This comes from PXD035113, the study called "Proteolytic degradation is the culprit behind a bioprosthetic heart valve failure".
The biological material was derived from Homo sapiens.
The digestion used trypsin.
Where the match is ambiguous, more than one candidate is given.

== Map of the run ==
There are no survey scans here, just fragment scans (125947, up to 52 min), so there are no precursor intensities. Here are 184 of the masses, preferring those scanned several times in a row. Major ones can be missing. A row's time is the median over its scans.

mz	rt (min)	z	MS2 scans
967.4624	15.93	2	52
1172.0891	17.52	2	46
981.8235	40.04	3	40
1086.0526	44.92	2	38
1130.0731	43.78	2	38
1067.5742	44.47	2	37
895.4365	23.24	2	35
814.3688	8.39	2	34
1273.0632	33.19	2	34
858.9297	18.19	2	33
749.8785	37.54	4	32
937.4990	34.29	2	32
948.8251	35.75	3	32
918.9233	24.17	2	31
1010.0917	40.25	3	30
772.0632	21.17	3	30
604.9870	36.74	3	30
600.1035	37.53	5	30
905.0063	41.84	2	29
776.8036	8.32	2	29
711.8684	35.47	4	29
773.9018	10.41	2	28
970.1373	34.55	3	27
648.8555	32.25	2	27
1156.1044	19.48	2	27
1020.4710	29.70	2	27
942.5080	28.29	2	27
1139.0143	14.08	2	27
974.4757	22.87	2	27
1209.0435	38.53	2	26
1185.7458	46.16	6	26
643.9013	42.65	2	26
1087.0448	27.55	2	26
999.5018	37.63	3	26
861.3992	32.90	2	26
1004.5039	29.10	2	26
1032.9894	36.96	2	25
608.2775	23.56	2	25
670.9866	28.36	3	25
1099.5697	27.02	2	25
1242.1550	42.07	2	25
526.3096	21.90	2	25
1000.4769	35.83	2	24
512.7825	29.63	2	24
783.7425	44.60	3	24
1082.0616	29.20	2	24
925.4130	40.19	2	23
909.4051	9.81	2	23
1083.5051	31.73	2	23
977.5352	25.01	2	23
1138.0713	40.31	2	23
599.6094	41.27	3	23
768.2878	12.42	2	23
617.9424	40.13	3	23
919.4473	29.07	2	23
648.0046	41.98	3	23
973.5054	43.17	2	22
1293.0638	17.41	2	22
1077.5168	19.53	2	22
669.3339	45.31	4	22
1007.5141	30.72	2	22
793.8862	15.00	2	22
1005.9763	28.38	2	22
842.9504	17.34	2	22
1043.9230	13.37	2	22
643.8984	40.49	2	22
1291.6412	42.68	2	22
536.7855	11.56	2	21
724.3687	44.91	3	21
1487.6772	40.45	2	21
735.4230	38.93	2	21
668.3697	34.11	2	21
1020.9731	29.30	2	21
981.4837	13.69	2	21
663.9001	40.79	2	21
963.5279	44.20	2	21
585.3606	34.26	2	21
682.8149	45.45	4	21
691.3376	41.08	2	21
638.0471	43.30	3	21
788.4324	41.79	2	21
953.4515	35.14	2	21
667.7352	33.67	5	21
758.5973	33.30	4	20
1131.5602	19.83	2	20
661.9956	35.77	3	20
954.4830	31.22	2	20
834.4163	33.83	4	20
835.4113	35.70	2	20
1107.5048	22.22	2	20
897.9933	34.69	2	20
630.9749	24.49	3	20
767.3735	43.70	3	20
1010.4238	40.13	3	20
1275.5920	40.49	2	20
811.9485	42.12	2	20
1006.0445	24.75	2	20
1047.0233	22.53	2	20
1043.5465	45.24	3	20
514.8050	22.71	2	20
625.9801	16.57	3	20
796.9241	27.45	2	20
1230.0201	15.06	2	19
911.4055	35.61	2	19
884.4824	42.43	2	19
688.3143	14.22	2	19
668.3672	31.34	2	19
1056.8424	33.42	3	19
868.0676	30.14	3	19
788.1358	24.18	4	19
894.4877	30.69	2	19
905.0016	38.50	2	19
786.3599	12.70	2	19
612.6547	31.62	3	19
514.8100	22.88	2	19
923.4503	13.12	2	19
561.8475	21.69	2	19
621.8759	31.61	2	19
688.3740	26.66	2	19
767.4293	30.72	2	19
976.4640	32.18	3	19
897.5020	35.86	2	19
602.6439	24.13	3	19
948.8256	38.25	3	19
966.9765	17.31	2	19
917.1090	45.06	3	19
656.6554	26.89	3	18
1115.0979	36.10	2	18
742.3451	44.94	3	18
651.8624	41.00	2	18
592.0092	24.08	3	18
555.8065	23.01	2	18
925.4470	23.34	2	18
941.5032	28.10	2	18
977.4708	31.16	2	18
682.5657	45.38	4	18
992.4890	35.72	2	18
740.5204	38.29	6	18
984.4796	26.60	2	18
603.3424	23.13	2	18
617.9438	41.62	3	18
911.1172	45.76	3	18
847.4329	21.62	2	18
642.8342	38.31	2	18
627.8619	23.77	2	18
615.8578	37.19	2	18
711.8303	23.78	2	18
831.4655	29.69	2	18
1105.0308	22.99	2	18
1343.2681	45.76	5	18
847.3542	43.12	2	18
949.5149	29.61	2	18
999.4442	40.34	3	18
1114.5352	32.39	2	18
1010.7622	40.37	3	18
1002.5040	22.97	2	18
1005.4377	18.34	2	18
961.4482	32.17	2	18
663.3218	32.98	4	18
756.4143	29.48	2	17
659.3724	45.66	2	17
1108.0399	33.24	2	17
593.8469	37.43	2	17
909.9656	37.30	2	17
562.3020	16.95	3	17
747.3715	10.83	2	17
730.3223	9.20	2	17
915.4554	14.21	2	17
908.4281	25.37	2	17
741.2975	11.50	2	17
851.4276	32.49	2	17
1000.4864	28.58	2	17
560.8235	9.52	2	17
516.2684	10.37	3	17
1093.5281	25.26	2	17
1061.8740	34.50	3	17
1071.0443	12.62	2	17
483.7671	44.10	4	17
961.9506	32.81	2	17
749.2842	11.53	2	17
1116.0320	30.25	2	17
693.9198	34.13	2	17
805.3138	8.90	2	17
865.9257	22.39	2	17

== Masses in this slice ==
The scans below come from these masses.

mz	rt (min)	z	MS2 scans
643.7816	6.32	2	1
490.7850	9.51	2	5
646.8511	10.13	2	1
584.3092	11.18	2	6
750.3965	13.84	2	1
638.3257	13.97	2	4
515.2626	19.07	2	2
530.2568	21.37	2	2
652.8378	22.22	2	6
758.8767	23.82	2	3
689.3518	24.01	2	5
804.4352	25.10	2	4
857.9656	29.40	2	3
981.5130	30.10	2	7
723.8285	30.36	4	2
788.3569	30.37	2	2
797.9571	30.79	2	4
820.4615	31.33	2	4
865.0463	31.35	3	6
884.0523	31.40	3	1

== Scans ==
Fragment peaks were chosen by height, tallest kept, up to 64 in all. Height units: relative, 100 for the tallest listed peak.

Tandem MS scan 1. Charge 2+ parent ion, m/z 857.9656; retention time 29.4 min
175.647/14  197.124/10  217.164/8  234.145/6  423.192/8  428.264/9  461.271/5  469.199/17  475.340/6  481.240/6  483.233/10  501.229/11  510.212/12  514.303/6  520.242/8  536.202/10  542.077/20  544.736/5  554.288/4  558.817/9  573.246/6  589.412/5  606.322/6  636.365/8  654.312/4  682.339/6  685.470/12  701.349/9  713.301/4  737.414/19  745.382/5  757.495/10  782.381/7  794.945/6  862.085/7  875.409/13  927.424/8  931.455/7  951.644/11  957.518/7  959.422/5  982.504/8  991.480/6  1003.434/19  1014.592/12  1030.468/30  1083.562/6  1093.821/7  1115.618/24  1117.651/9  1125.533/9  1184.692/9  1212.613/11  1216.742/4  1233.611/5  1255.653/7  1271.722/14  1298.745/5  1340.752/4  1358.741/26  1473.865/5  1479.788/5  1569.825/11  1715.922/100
First choice: GADLSGVTEEAPLKLSK
Estimated confidence: 99%
Ion assignments:
y2	234.145
y6	685.470
y9	1014.592
y10	1115.618
y12	1271.722
y12++	636.365
y13	1358.741
b6	501.229
b8	701.349
b10	959.422
b11	1030.468
y13-H2O	1340.752
y15-NH3	1569.825

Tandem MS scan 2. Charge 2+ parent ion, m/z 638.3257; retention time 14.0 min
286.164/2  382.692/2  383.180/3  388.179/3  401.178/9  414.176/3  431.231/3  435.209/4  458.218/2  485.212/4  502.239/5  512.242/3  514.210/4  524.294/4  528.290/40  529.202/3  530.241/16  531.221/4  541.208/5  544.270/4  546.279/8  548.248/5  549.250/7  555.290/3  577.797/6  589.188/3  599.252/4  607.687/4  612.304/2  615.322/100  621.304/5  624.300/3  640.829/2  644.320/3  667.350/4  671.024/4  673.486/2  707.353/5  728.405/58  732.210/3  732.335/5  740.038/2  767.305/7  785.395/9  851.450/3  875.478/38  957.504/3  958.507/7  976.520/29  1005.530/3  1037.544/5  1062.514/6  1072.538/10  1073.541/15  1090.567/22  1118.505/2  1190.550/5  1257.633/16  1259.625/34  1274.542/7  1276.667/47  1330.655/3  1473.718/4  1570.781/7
First choice: NANTFISPQQR
Estimated confidence: 99%
Ion assignments:
y4	528.290
y5	615.322
y6	728.405
y7	875.478
y8	976.520
y9	1090.567
b4	401.178
b5	548.248
y8-H2O	958.507
y9-NH3	1073.541
b5-H2O	530.241
b5-NH3	531.221

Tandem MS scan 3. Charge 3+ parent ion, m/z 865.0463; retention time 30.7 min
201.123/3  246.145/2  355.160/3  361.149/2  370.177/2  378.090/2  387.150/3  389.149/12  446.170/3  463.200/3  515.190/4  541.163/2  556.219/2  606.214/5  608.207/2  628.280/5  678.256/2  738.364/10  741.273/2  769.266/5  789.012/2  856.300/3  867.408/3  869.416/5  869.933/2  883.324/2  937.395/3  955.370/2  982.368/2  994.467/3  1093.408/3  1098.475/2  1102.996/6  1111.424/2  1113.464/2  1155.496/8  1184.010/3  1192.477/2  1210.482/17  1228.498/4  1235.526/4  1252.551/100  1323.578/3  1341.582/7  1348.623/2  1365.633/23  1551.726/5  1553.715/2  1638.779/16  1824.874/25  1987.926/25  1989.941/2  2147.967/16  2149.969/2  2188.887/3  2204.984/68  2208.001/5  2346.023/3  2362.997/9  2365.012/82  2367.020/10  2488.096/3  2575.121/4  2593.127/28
First choice: DLC[Carbamidomethyl]GC[Carbamidomethyl]YSVSSVLPGC[Carbamidomethyl]AEPWNHGK
Estimated confidence: 99%
Ion assignments:
y6	738.364
y7	867.408
y9	1098.475
y10	1155.496
y11	1252.551
y12	1365.633
y14	1551.726
y15	1638.779
y16++	869.416
y17	1824.874
y18	1987.926
y18++	994.467
y19	2147.967
y20	2204.984
y20++	1102.996
y21	2365.012
y21+++	789.012
b3	389.149
b4	446.170
b6	769.266
b7	856.300
b8	955.370
b11	1228.498
b12	1341.582
y11-NH3	1235.526
y12-NH3	1348.623
b10-H2O	1111.424
b11-H2O	1210.482
b12-H2O	1323.578
a2	201.123
a3	361.149
a6	741.273
precursor	2593.127
int. C[Carbamidomethyl]GC[Carbamidomethyl]	378.090
int. PGC[Carbamidomethyl]AE	515.190

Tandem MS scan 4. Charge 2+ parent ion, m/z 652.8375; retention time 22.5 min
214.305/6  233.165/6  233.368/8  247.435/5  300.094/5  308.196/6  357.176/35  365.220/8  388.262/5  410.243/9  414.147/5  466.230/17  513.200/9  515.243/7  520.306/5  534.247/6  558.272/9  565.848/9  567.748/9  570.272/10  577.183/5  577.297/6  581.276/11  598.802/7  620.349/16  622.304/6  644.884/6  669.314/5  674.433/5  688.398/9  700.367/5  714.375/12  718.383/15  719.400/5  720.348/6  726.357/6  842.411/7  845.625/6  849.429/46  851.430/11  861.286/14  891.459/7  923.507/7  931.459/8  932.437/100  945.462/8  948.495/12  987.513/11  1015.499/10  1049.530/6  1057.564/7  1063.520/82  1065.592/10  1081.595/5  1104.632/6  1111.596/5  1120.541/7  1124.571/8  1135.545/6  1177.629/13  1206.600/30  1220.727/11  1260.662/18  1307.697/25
First choice: [Carbamidomethyl]-ALDVMVSTFHK
Estimated confidence: 40%
Ion assignments:
y6	718.383
y7	849.429
y8	948.495
y9	1063.520
b3	357.176

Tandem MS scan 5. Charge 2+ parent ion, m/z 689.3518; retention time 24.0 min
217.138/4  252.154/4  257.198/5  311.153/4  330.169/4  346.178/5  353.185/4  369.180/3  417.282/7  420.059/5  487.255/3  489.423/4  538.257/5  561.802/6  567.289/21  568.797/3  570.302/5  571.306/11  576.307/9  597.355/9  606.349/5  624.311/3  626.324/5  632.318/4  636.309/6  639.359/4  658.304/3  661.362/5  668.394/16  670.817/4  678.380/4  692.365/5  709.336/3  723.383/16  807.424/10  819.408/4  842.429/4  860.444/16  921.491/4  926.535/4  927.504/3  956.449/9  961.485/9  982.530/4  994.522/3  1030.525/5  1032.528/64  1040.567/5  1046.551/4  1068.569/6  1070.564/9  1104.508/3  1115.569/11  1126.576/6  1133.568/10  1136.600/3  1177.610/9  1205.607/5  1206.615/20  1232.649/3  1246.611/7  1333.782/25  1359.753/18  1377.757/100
First choice: MLTPEHVFIHPG
Estimated confidence: 98%
Ion assignments:
y5	570.302
y9	1032.528
y10	1133.568
y10++	567.289
b3	346.178
b6	709.336
b9	1068.569
b10	1205.607
y10-H2O	1115.569
a2	217.138
a10	1177.610
int. PEHVFI	723.383

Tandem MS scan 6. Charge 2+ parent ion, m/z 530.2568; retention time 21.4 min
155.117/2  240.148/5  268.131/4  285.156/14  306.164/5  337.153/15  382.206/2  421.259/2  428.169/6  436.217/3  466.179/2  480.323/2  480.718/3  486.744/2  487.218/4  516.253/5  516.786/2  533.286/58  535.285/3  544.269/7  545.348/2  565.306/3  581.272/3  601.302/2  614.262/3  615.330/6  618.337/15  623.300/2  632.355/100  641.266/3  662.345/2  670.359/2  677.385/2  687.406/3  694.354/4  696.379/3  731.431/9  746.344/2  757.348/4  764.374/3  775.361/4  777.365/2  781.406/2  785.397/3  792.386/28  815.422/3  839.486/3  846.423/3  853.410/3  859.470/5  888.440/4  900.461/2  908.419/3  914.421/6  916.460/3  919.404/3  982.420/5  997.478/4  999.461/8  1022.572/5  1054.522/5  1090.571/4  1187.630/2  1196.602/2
First choice: no peptide assigned

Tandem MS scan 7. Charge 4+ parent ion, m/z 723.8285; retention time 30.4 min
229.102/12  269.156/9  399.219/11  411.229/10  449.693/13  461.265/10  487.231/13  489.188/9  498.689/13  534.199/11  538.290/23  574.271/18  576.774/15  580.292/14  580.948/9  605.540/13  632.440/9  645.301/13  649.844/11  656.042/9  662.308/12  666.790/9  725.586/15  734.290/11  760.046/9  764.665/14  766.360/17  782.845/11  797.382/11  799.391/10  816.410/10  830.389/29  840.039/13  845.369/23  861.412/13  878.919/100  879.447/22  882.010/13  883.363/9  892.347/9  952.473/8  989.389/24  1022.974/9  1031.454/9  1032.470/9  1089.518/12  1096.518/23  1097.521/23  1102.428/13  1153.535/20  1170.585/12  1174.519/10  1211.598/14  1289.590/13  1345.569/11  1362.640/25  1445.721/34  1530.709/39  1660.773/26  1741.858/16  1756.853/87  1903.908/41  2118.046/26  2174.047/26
First choice: C[Pyro-carbamidomethyl]ISMKPC[Carbamidomethyl]EFPEIQHGHLYYENTR
Estimated confidence: 35%
Ion assignments:
y6	845.369
y9++	576.774
y10	1289.590
y10++	645.301
y13++	830.389
y14	1756.853
y14++	878.919
y15	1903.908
y15++	952.473
b8	989.389
a2	229.102
int. PC[Carbamidomethyl]EF	534.199

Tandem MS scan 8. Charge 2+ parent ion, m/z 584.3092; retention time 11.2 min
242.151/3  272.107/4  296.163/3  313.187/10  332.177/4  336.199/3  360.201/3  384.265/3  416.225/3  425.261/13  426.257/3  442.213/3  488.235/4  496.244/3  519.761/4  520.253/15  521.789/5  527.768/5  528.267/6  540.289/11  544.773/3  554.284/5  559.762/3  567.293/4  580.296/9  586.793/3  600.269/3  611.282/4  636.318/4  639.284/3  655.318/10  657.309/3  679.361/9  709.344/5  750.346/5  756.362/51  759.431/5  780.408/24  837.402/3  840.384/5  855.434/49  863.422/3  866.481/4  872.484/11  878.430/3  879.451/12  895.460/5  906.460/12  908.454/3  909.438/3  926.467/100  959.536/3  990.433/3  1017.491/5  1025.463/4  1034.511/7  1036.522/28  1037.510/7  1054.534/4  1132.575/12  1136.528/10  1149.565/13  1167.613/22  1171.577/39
First choice: LQAVTDDHIR
Estimated confidence: 99%
Ion assignments:
y3	425.261
y4	540.289
y5	655.318
y6	756.362
y7	855.434
y8	926.467
y9	1054.534
y9++	527.768
b2	242.151
b3	313.187
y8-H2O	908.454
y8-NH3	909.438
y9-H2O	1036.522
y9-NH3	1037.510
b3-NH3	296.163
precursor	1167.613

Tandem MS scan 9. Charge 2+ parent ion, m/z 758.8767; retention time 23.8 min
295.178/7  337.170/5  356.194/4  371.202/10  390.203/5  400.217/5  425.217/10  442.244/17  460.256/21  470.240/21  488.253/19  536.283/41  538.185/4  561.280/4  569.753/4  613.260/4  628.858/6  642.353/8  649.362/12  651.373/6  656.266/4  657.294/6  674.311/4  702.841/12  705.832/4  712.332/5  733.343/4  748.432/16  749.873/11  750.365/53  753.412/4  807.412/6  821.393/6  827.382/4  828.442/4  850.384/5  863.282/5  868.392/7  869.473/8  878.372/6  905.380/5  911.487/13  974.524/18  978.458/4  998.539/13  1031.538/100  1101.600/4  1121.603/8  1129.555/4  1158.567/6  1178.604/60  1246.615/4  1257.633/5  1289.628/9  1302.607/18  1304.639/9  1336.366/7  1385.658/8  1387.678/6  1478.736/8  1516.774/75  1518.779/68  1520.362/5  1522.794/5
First choice: LTGSC[Carbamidomethyl]SYVLFQNK
Estimated confidence: 99%
Ion assignments:
y4	536.283
y5	649.362
y6	748.432
y7	911.487
y8	998.539
y9	1158.567
y11	1302.607
b8	868.392
y3-H2O	371.202
y12-H2O	1385.658
b8-H2O	850.384
precursor-H2O++	749.873
precursor-NH3++	750.365

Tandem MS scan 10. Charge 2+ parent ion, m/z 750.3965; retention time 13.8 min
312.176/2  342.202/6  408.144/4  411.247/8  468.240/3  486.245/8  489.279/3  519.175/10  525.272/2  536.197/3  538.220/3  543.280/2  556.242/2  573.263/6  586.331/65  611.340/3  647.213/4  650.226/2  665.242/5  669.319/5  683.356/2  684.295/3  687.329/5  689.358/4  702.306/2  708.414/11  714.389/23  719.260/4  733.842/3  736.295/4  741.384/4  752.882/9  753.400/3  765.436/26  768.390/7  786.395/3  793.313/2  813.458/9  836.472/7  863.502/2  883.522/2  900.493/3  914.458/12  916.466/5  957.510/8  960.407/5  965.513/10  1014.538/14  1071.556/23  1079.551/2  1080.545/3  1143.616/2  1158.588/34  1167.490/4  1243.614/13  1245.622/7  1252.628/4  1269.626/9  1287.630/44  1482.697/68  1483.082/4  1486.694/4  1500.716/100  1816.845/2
First choice: AFWRQPAGPGSGIR
Estimated confidence: 60%
Ion assignments:
y5	489.279
y6	586.331
y8	714.389
b5	689.358
b6	786.395
b8	914.458
b4-H2O	543.280
b6-H2O	768.390
precursor-H2O++	741.384
Probably co-isolated: QEYDEAGPSIVHR [z=2] - y2 312.176, y3 411.247, b4 536.197, b5 665.242, y6 708.414, y7 765.436, y8 836.472, y9 965.513, y10 1080.545, y11 1243.614

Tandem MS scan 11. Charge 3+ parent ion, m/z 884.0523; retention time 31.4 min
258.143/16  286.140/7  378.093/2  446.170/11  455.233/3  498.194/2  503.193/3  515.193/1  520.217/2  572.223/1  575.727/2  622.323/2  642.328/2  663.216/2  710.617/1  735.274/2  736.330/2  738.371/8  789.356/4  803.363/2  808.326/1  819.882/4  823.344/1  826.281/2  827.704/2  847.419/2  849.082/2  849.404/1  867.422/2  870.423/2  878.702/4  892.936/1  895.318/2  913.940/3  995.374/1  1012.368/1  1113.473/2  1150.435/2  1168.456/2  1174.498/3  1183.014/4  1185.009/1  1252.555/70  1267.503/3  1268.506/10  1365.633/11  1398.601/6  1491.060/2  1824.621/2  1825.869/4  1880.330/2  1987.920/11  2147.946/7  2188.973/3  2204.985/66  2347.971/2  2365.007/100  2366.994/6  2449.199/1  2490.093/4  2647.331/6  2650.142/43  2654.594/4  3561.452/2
Relative to scan 3, the neutral mass is about 57.02 Da heavier. The peaks in common include scan 3's y6, y7, y11, y12, y18, y19, y20 and y21. Moved by the same mass: scan 3's b3 to 446.170, b4 to 503.193, b6 to 826.281, b8 to 1012.368, b12 to 1398.601.
First choice: [Carbamidomethyl]-DLC[Carbamidomethyl]GC[Carbamidomethyl]YSVSSVLPGC[Carbamidomethyl]AEPWNHGK
Estimated confidence: 50%
Next best: D[Carbamidomethyl]LC[Carbamidomethyl]GC[Carbamidomethyl]YSVSSVLPGC[Carbamidomethyl]AEPWNHGK, probability 20%
The fragments leave the site open.
Ion assignments, assuming the first:
y4	455.233
y6	738.371
y7	867.422
y11	1252.555
y12	1365.633
y15++	819.882
y18	1987.920
y19	2147.946
y20	2204.985
y21	2365.007
y21++	1183.014
b2	286.140
b3	446.170
b4	503.193
b5	663.216
b6	826.281
b8	1012.368
b12	1398.601
y7-H2O	849.404
y21-NH3	2347.971
y21-NH3++	1174.498
b7-H2O	895.318
b10-H2O	1168.456
b11-H2O	1267.503
a2	258.143
precursor	2650.142
int. PGC[Carbamidomethyl]AE	515.193

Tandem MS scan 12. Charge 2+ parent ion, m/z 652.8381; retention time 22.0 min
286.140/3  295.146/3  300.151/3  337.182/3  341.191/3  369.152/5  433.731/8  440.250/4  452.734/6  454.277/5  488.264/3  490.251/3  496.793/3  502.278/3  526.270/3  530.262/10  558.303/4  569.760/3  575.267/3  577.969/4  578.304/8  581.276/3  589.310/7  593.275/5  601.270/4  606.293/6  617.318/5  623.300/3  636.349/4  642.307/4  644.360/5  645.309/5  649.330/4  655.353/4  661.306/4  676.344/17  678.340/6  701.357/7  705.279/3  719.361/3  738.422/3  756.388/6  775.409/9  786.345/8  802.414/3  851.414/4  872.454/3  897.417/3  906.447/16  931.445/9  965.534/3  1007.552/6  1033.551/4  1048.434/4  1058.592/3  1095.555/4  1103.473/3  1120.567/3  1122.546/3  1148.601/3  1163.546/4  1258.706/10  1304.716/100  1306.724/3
First choice: ALDVMVSTFH[Carbamidomethyl]K
Estimated confidence: 70%
Ion assignments:
y2	341.191
y3	488.264
y4	589.310
y5	676.344
y6	775.409
y7	906.447
y9	1120.567
y10++	617.318
b3	300.151
b5	530.262

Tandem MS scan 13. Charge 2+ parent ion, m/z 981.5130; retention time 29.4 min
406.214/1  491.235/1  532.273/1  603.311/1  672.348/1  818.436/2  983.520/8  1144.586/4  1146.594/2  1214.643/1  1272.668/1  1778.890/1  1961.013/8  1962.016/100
First choice: LAAEFASKPWIQVDMQK
Estimated confidence: 90%
Ion assignments:
y3	406.214
y10	1272.668
b5	532.273
b6	603.311
b8	818.436
b11	1214.643
precursor	1962.016

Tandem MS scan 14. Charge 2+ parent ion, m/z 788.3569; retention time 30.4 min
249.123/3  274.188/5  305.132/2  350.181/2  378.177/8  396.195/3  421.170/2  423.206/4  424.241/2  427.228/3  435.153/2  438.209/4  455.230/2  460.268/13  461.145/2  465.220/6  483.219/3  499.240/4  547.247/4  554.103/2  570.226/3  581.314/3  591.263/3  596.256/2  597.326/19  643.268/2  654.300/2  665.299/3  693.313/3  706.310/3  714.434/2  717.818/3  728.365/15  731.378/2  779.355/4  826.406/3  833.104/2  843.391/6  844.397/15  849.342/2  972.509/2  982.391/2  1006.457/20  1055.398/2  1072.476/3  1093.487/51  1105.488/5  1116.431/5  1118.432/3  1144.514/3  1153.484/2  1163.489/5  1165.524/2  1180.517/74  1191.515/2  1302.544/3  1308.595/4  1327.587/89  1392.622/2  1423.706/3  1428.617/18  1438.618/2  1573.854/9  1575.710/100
First choice: FTFSSYDMHWVR
Estimated confidence: 99%
Ion assignments:
y2	274.188
y3	460.268
y4	597.326
y5	728.365
y6	843.391
y7	1006.457
y8	1093.487
y8++	547.247
y9	1180.517
y10	1327.587
y11	1428.617
b2	249.123
b3	396.195
b4	483.219
b9	1116.431
y9-NH3	1163.489
y11-NH3++	706.310
b3-H2O	378.177
a4	455.230
precursor-H2O++	779.355
precursor	1575.710

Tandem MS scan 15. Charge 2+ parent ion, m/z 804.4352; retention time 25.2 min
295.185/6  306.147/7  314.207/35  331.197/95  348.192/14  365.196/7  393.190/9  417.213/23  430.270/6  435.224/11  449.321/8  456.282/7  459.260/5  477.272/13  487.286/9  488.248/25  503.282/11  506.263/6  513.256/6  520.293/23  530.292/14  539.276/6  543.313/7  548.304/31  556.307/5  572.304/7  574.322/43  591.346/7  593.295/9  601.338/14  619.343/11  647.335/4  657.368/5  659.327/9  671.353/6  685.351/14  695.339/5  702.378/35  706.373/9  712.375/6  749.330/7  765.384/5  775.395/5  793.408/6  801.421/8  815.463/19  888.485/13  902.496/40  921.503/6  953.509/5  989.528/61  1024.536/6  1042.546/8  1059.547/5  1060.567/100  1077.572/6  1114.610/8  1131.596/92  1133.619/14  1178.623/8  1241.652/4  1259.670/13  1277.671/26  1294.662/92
First choice: SLIYAASSLQSGVPSK
Estimated confidence: 99%
Ion assignments:
y3	331.197
y4	430.270
y5	487.286
y6	574.322
y7	702.378
y8	815.463
y9	902.496
y10	989.528
y11	1060.567
y12	1131.596
y13	1294.662
b3	314.207
b4	477.272
b5	548.304
b6	619.343
b7	706.373
b8	793.408
b12	1178.623
b13	1277.671
y6-H2O	556.307
y7-NH3	685.351
y11-H2O	1042.546
b4-H2O	459.260
b5-H2O	530.292
b6-H2O	601.338
b8-H2O	775.395
b9-H2O	888.485
b13-H2O	1259.670
a6	591.346
int. YAA	306.147
int. IYA	348.192

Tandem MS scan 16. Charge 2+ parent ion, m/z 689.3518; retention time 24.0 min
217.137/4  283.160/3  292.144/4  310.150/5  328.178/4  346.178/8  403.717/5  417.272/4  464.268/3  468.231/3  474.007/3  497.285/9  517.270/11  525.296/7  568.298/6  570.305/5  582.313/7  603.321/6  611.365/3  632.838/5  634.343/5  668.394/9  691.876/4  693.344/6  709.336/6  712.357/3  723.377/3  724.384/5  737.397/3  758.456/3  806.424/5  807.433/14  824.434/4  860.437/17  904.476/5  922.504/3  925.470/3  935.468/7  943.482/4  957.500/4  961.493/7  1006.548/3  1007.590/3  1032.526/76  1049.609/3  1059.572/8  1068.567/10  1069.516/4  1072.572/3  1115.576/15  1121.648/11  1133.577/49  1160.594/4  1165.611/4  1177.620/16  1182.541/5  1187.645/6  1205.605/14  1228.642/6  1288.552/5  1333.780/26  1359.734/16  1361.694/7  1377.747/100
The same precursor as scan 5 and at about the same time. Shared peaks include that scan's b3, b6, b9, b10, y5, y9 and y10.
First choice: MLTPEHVFIHPG
Estimated confidence: 99%
Ion assignments:
y3	310.150
y5	570.305
y7	806.424
y7++	403.717
y8	935.468
y8++	468.231
y9	1032.526
y10	1133.577
b3	346.178
b6	709.336
b9	1068.567
b10	1205.605
b10++	603.321
y10-H2O	1115.576
y11-H2O	1228.642
a2	217.137
a10	1177.620
int. HVFI	497.285
int. PEHVFI	723.377

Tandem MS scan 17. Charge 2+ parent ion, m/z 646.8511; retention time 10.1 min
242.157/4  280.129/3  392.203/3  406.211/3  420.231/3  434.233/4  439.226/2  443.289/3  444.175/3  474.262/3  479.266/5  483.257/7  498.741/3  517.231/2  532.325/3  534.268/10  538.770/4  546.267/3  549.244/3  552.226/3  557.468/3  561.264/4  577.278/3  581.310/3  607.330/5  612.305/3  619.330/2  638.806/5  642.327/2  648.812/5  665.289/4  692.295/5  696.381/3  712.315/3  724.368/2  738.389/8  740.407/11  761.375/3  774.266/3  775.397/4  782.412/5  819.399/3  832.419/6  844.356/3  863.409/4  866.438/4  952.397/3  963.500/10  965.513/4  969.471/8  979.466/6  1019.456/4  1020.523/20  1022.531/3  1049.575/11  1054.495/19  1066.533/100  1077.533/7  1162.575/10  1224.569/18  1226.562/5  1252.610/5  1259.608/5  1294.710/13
First choice: LLPHANE[Carbamidomethyl]VSQK
Estimated confidence: 15%
Next best: LLPHANEVSQK[Carbamidomethyl], probability 10%
The fragments leave the site open.
Ion assignments, assuming the first:
y6	761.375
y8	969.471
y9	1066.533
b5	532.325
b7	832.419
y10-NH3	1162.575
y10-H2O++	581.310

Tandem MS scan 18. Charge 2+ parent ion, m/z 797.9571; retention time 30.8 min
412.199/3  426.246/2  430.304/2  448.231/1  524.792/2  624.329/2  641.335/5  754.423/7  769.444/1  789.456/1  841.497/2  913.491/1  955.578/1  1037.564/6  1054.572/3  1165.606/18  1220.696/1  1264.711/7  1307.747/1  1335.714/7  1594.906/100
First choice: RAQLGDLPWQVAIK
Estimated confidence: 90%
Ion assignments:
y4	430.304
y7	841.497
b6	641.335
b7	754.423
b8++	426.246
b9	1037.564
b10	1165.606
b12	1335.714
b11-NH3++	624.329
precursor-NH3++	789.456
precursor	1594.906
int. PWQ	412.199

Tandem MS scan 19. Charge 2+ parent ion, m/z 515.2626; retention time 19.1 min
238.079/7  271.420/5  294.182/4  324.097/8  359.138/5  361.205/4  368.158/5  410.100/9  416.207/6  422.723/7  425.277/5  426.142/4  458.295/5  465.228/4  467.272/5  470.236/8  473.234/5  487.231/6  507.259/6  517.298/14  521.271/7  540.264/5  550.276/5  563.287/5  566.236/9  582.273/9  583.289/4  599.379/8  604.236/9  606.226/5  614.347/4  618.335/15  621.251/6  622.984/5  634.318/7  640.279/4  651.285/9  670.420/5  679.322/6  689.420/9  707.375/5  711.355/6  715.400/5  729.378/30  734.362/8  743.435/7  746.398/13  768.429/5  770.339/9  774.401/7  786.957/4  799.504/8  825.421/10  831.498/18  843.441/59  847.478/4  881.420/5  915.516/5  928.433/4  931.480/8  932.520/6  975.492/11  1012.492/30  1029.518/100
First choice: WPQC[Carbamidomethyl]PTIK
Estimated confidence: 99%
Ion assignments:
y4	458.295
y5	618.335
y6	746.398
y7	843.441
b6	770.339
y6-NH3	729.378
y7-H2O	825.421
b5-H2O	651.285

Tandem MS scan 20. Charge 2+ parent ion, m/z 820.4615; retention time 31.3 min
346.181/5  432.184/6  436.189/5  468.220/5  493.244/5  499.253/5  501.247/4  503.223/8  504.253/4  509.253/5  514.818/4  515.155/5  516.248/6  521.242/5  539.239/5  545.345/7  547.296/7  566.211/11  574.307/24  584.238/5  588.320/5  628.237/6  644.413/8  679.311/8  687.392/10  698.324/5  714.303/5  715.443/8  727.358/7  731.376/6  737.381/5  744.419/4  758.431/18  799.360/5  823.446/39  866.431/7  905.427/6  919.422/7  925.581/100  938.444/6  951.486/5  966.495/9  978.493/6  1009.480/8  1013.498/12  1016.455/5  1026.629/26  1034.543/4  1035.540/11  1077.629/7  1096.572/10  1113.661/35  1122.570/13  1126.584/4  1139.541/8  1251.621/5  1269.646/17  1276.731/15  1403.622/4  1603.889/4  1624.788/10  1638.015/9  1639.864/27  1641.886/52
First choice: ISYYSTPIAVGTVIR
Estimated confidence: 90%
Ion assignments:
y5	545.345
y6	644.413
y7	715.443
y9	925.581
y10	1026.629
y11	1113.661
y12	1276.731
b3-H2O	346.181
b9-H2O	978.493

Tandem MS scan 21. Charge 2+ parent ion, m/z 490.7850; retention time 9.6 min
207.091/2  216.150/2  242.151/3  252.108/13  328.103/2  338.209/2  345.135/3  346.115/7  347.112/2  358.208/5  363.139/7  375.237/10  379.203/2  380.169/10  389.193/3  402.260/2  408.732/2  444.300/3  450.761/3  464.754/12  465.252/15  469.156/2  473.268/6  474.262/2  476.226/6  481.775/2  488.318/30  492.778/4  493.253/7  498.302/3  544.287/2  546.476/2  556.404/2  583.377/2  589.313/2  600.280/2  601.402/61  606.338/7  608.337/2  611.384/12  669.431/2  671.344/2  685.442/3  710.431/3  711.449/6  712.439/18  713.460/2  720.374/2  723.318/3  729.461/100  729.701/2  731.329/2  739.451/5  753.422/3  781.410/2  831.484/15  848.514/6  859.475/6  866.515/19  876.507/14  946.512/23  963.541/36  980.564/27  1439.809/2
First choice: NHQLIVTR
Estimated confidence: 99%
Ion assignments:
y3	375.237
y4	488.318
y5	601.402
y6	729.461
y7	866.515
b2	252.108
b3	380.169
b4	493.253
b5	606.338
y3-NH3	358.208
y6-H2O	711.449
y6-NH3	712.439
y7-H2O	848.514
b3-NH3	363.139
b4-NH3	476.226
b5-NH3	589.313
precursor-H2O++	481.775
precursor	980.564
int. QL	242.151

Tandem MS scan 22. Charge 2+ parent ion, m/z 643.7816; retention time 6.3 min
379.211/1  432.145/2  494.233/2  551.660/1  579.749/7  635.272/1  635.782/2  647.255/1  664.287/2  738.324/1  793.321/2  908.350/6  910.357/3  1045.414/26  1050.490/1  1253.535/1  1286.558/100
First choice: GALHDENTC[Carbamidomethyl]NR
Estimated confidence: 99%
Ion assignments:
y5	664.287
y6	793.321
y7	908.350
y8	1045.414
y9++	579.749
b4	379.211
b5	494.233
y5-NH3	647.255
precursor-NH3++	635.272
precursor	1286.558

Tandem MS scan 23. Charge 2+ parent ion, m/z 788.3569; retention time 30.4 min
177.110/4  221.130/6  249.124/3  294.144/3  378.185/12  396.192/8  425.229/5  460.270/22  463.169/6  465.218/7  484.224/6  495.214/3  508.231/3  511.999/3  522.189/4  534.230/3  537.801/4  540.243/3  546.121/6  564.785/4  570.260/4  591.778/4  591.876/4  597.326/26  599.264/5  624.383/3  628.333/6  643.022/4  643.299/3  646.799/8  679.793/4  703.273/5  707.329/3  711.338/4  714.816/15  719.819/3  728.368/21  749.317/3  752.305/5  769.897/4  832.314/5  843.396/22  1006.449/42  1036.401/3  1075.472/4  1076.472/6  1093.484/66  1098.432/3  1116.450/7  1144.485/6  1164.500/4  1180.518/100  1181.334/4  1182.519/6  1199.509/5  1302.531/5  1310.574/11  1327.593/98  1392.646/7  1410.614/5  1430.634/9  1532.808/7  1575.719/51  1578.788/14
The same precursor as scan 14 and at about the same time. Recurring here: that scan's y3, y4, y5, y6, y7, y8, y9 and y10.
First choice: FTFSSYDMHWVR
Estimated confidence: 99%
Ion assignments:
y3	460.270
y4	597.326
y5	728.368
y6	843.396
y7	1006.449
y8	1093.484
y9	1180.518
y10	1327.593
y11++	714.816
b2	249.124
b3	396.192
b5	570.260
b9	1116.450
b10	1302.531
y5-NH3	711.338
y7-NH3++	495.214
y8-H2O	1075.472
y8-NH3	1076.472
y10-NH3	1310.574
y11-H2O	1410.614
b3-H2O	378.185
b4-H2O	465.218
b9-H2O	1098.432
a2	221.130
precursor	1575.719

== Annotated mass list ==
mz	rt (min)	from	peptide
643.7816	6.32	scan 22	GALHDENTC[Carbamidomethyl]NR
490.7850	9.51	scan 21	NHQLIVTR
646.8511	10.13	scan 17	LLPHANE[Carbamidomethyl]VSQK (only a guess)
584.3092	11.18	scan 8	LQAVTDDHIR
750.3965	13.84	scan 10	AFWRQPAGPGSGIR (uncertain)
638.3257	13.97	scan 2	NANTFISPQQR
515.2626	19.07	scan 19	WPQC[Carbamidomethyl]PTIK
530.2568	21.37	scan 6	not assigned
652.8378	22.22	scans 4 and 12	ALDVMVSTFH[Carbamidomethyl]K (uncertain)
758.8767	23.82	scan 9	LTGSC[Carbamidomethyl]SYVLFQNK
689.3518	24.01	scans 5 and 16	MLTPEHVFIHPG
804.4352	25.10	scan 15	SLIYAASSLQSGVPSK
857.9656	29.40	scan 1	GADLSGVTEEAPLKLSK
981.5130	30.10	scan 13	LAAEFASKPWIQVDMQK
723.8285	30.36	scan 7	C[Pyro-carbamidomethyl]ISMKPC[Carbamidomethyl]EFPEIQHGHLYYENTR (only a guess)
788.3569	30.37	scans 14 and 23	FTFSSYDMHWVR
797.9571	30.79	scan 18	RAQLGDLPWQVAIK
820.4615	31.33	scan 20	ISYYSTPIAVGTVIR
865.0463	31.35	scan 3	DLC[Carbamidomethyl]GC[Carbamidomethyl]YSVSSVLPGC[Carbamidomethyl]AEPWNHGK
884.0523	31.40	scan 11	[Carbamidomethyl]-DLC[Carbamidomethyl]GC[Carbamidomethyl]YSVSSVLPGC[Carbamidomethyl]AEPWNHGK (uncertain)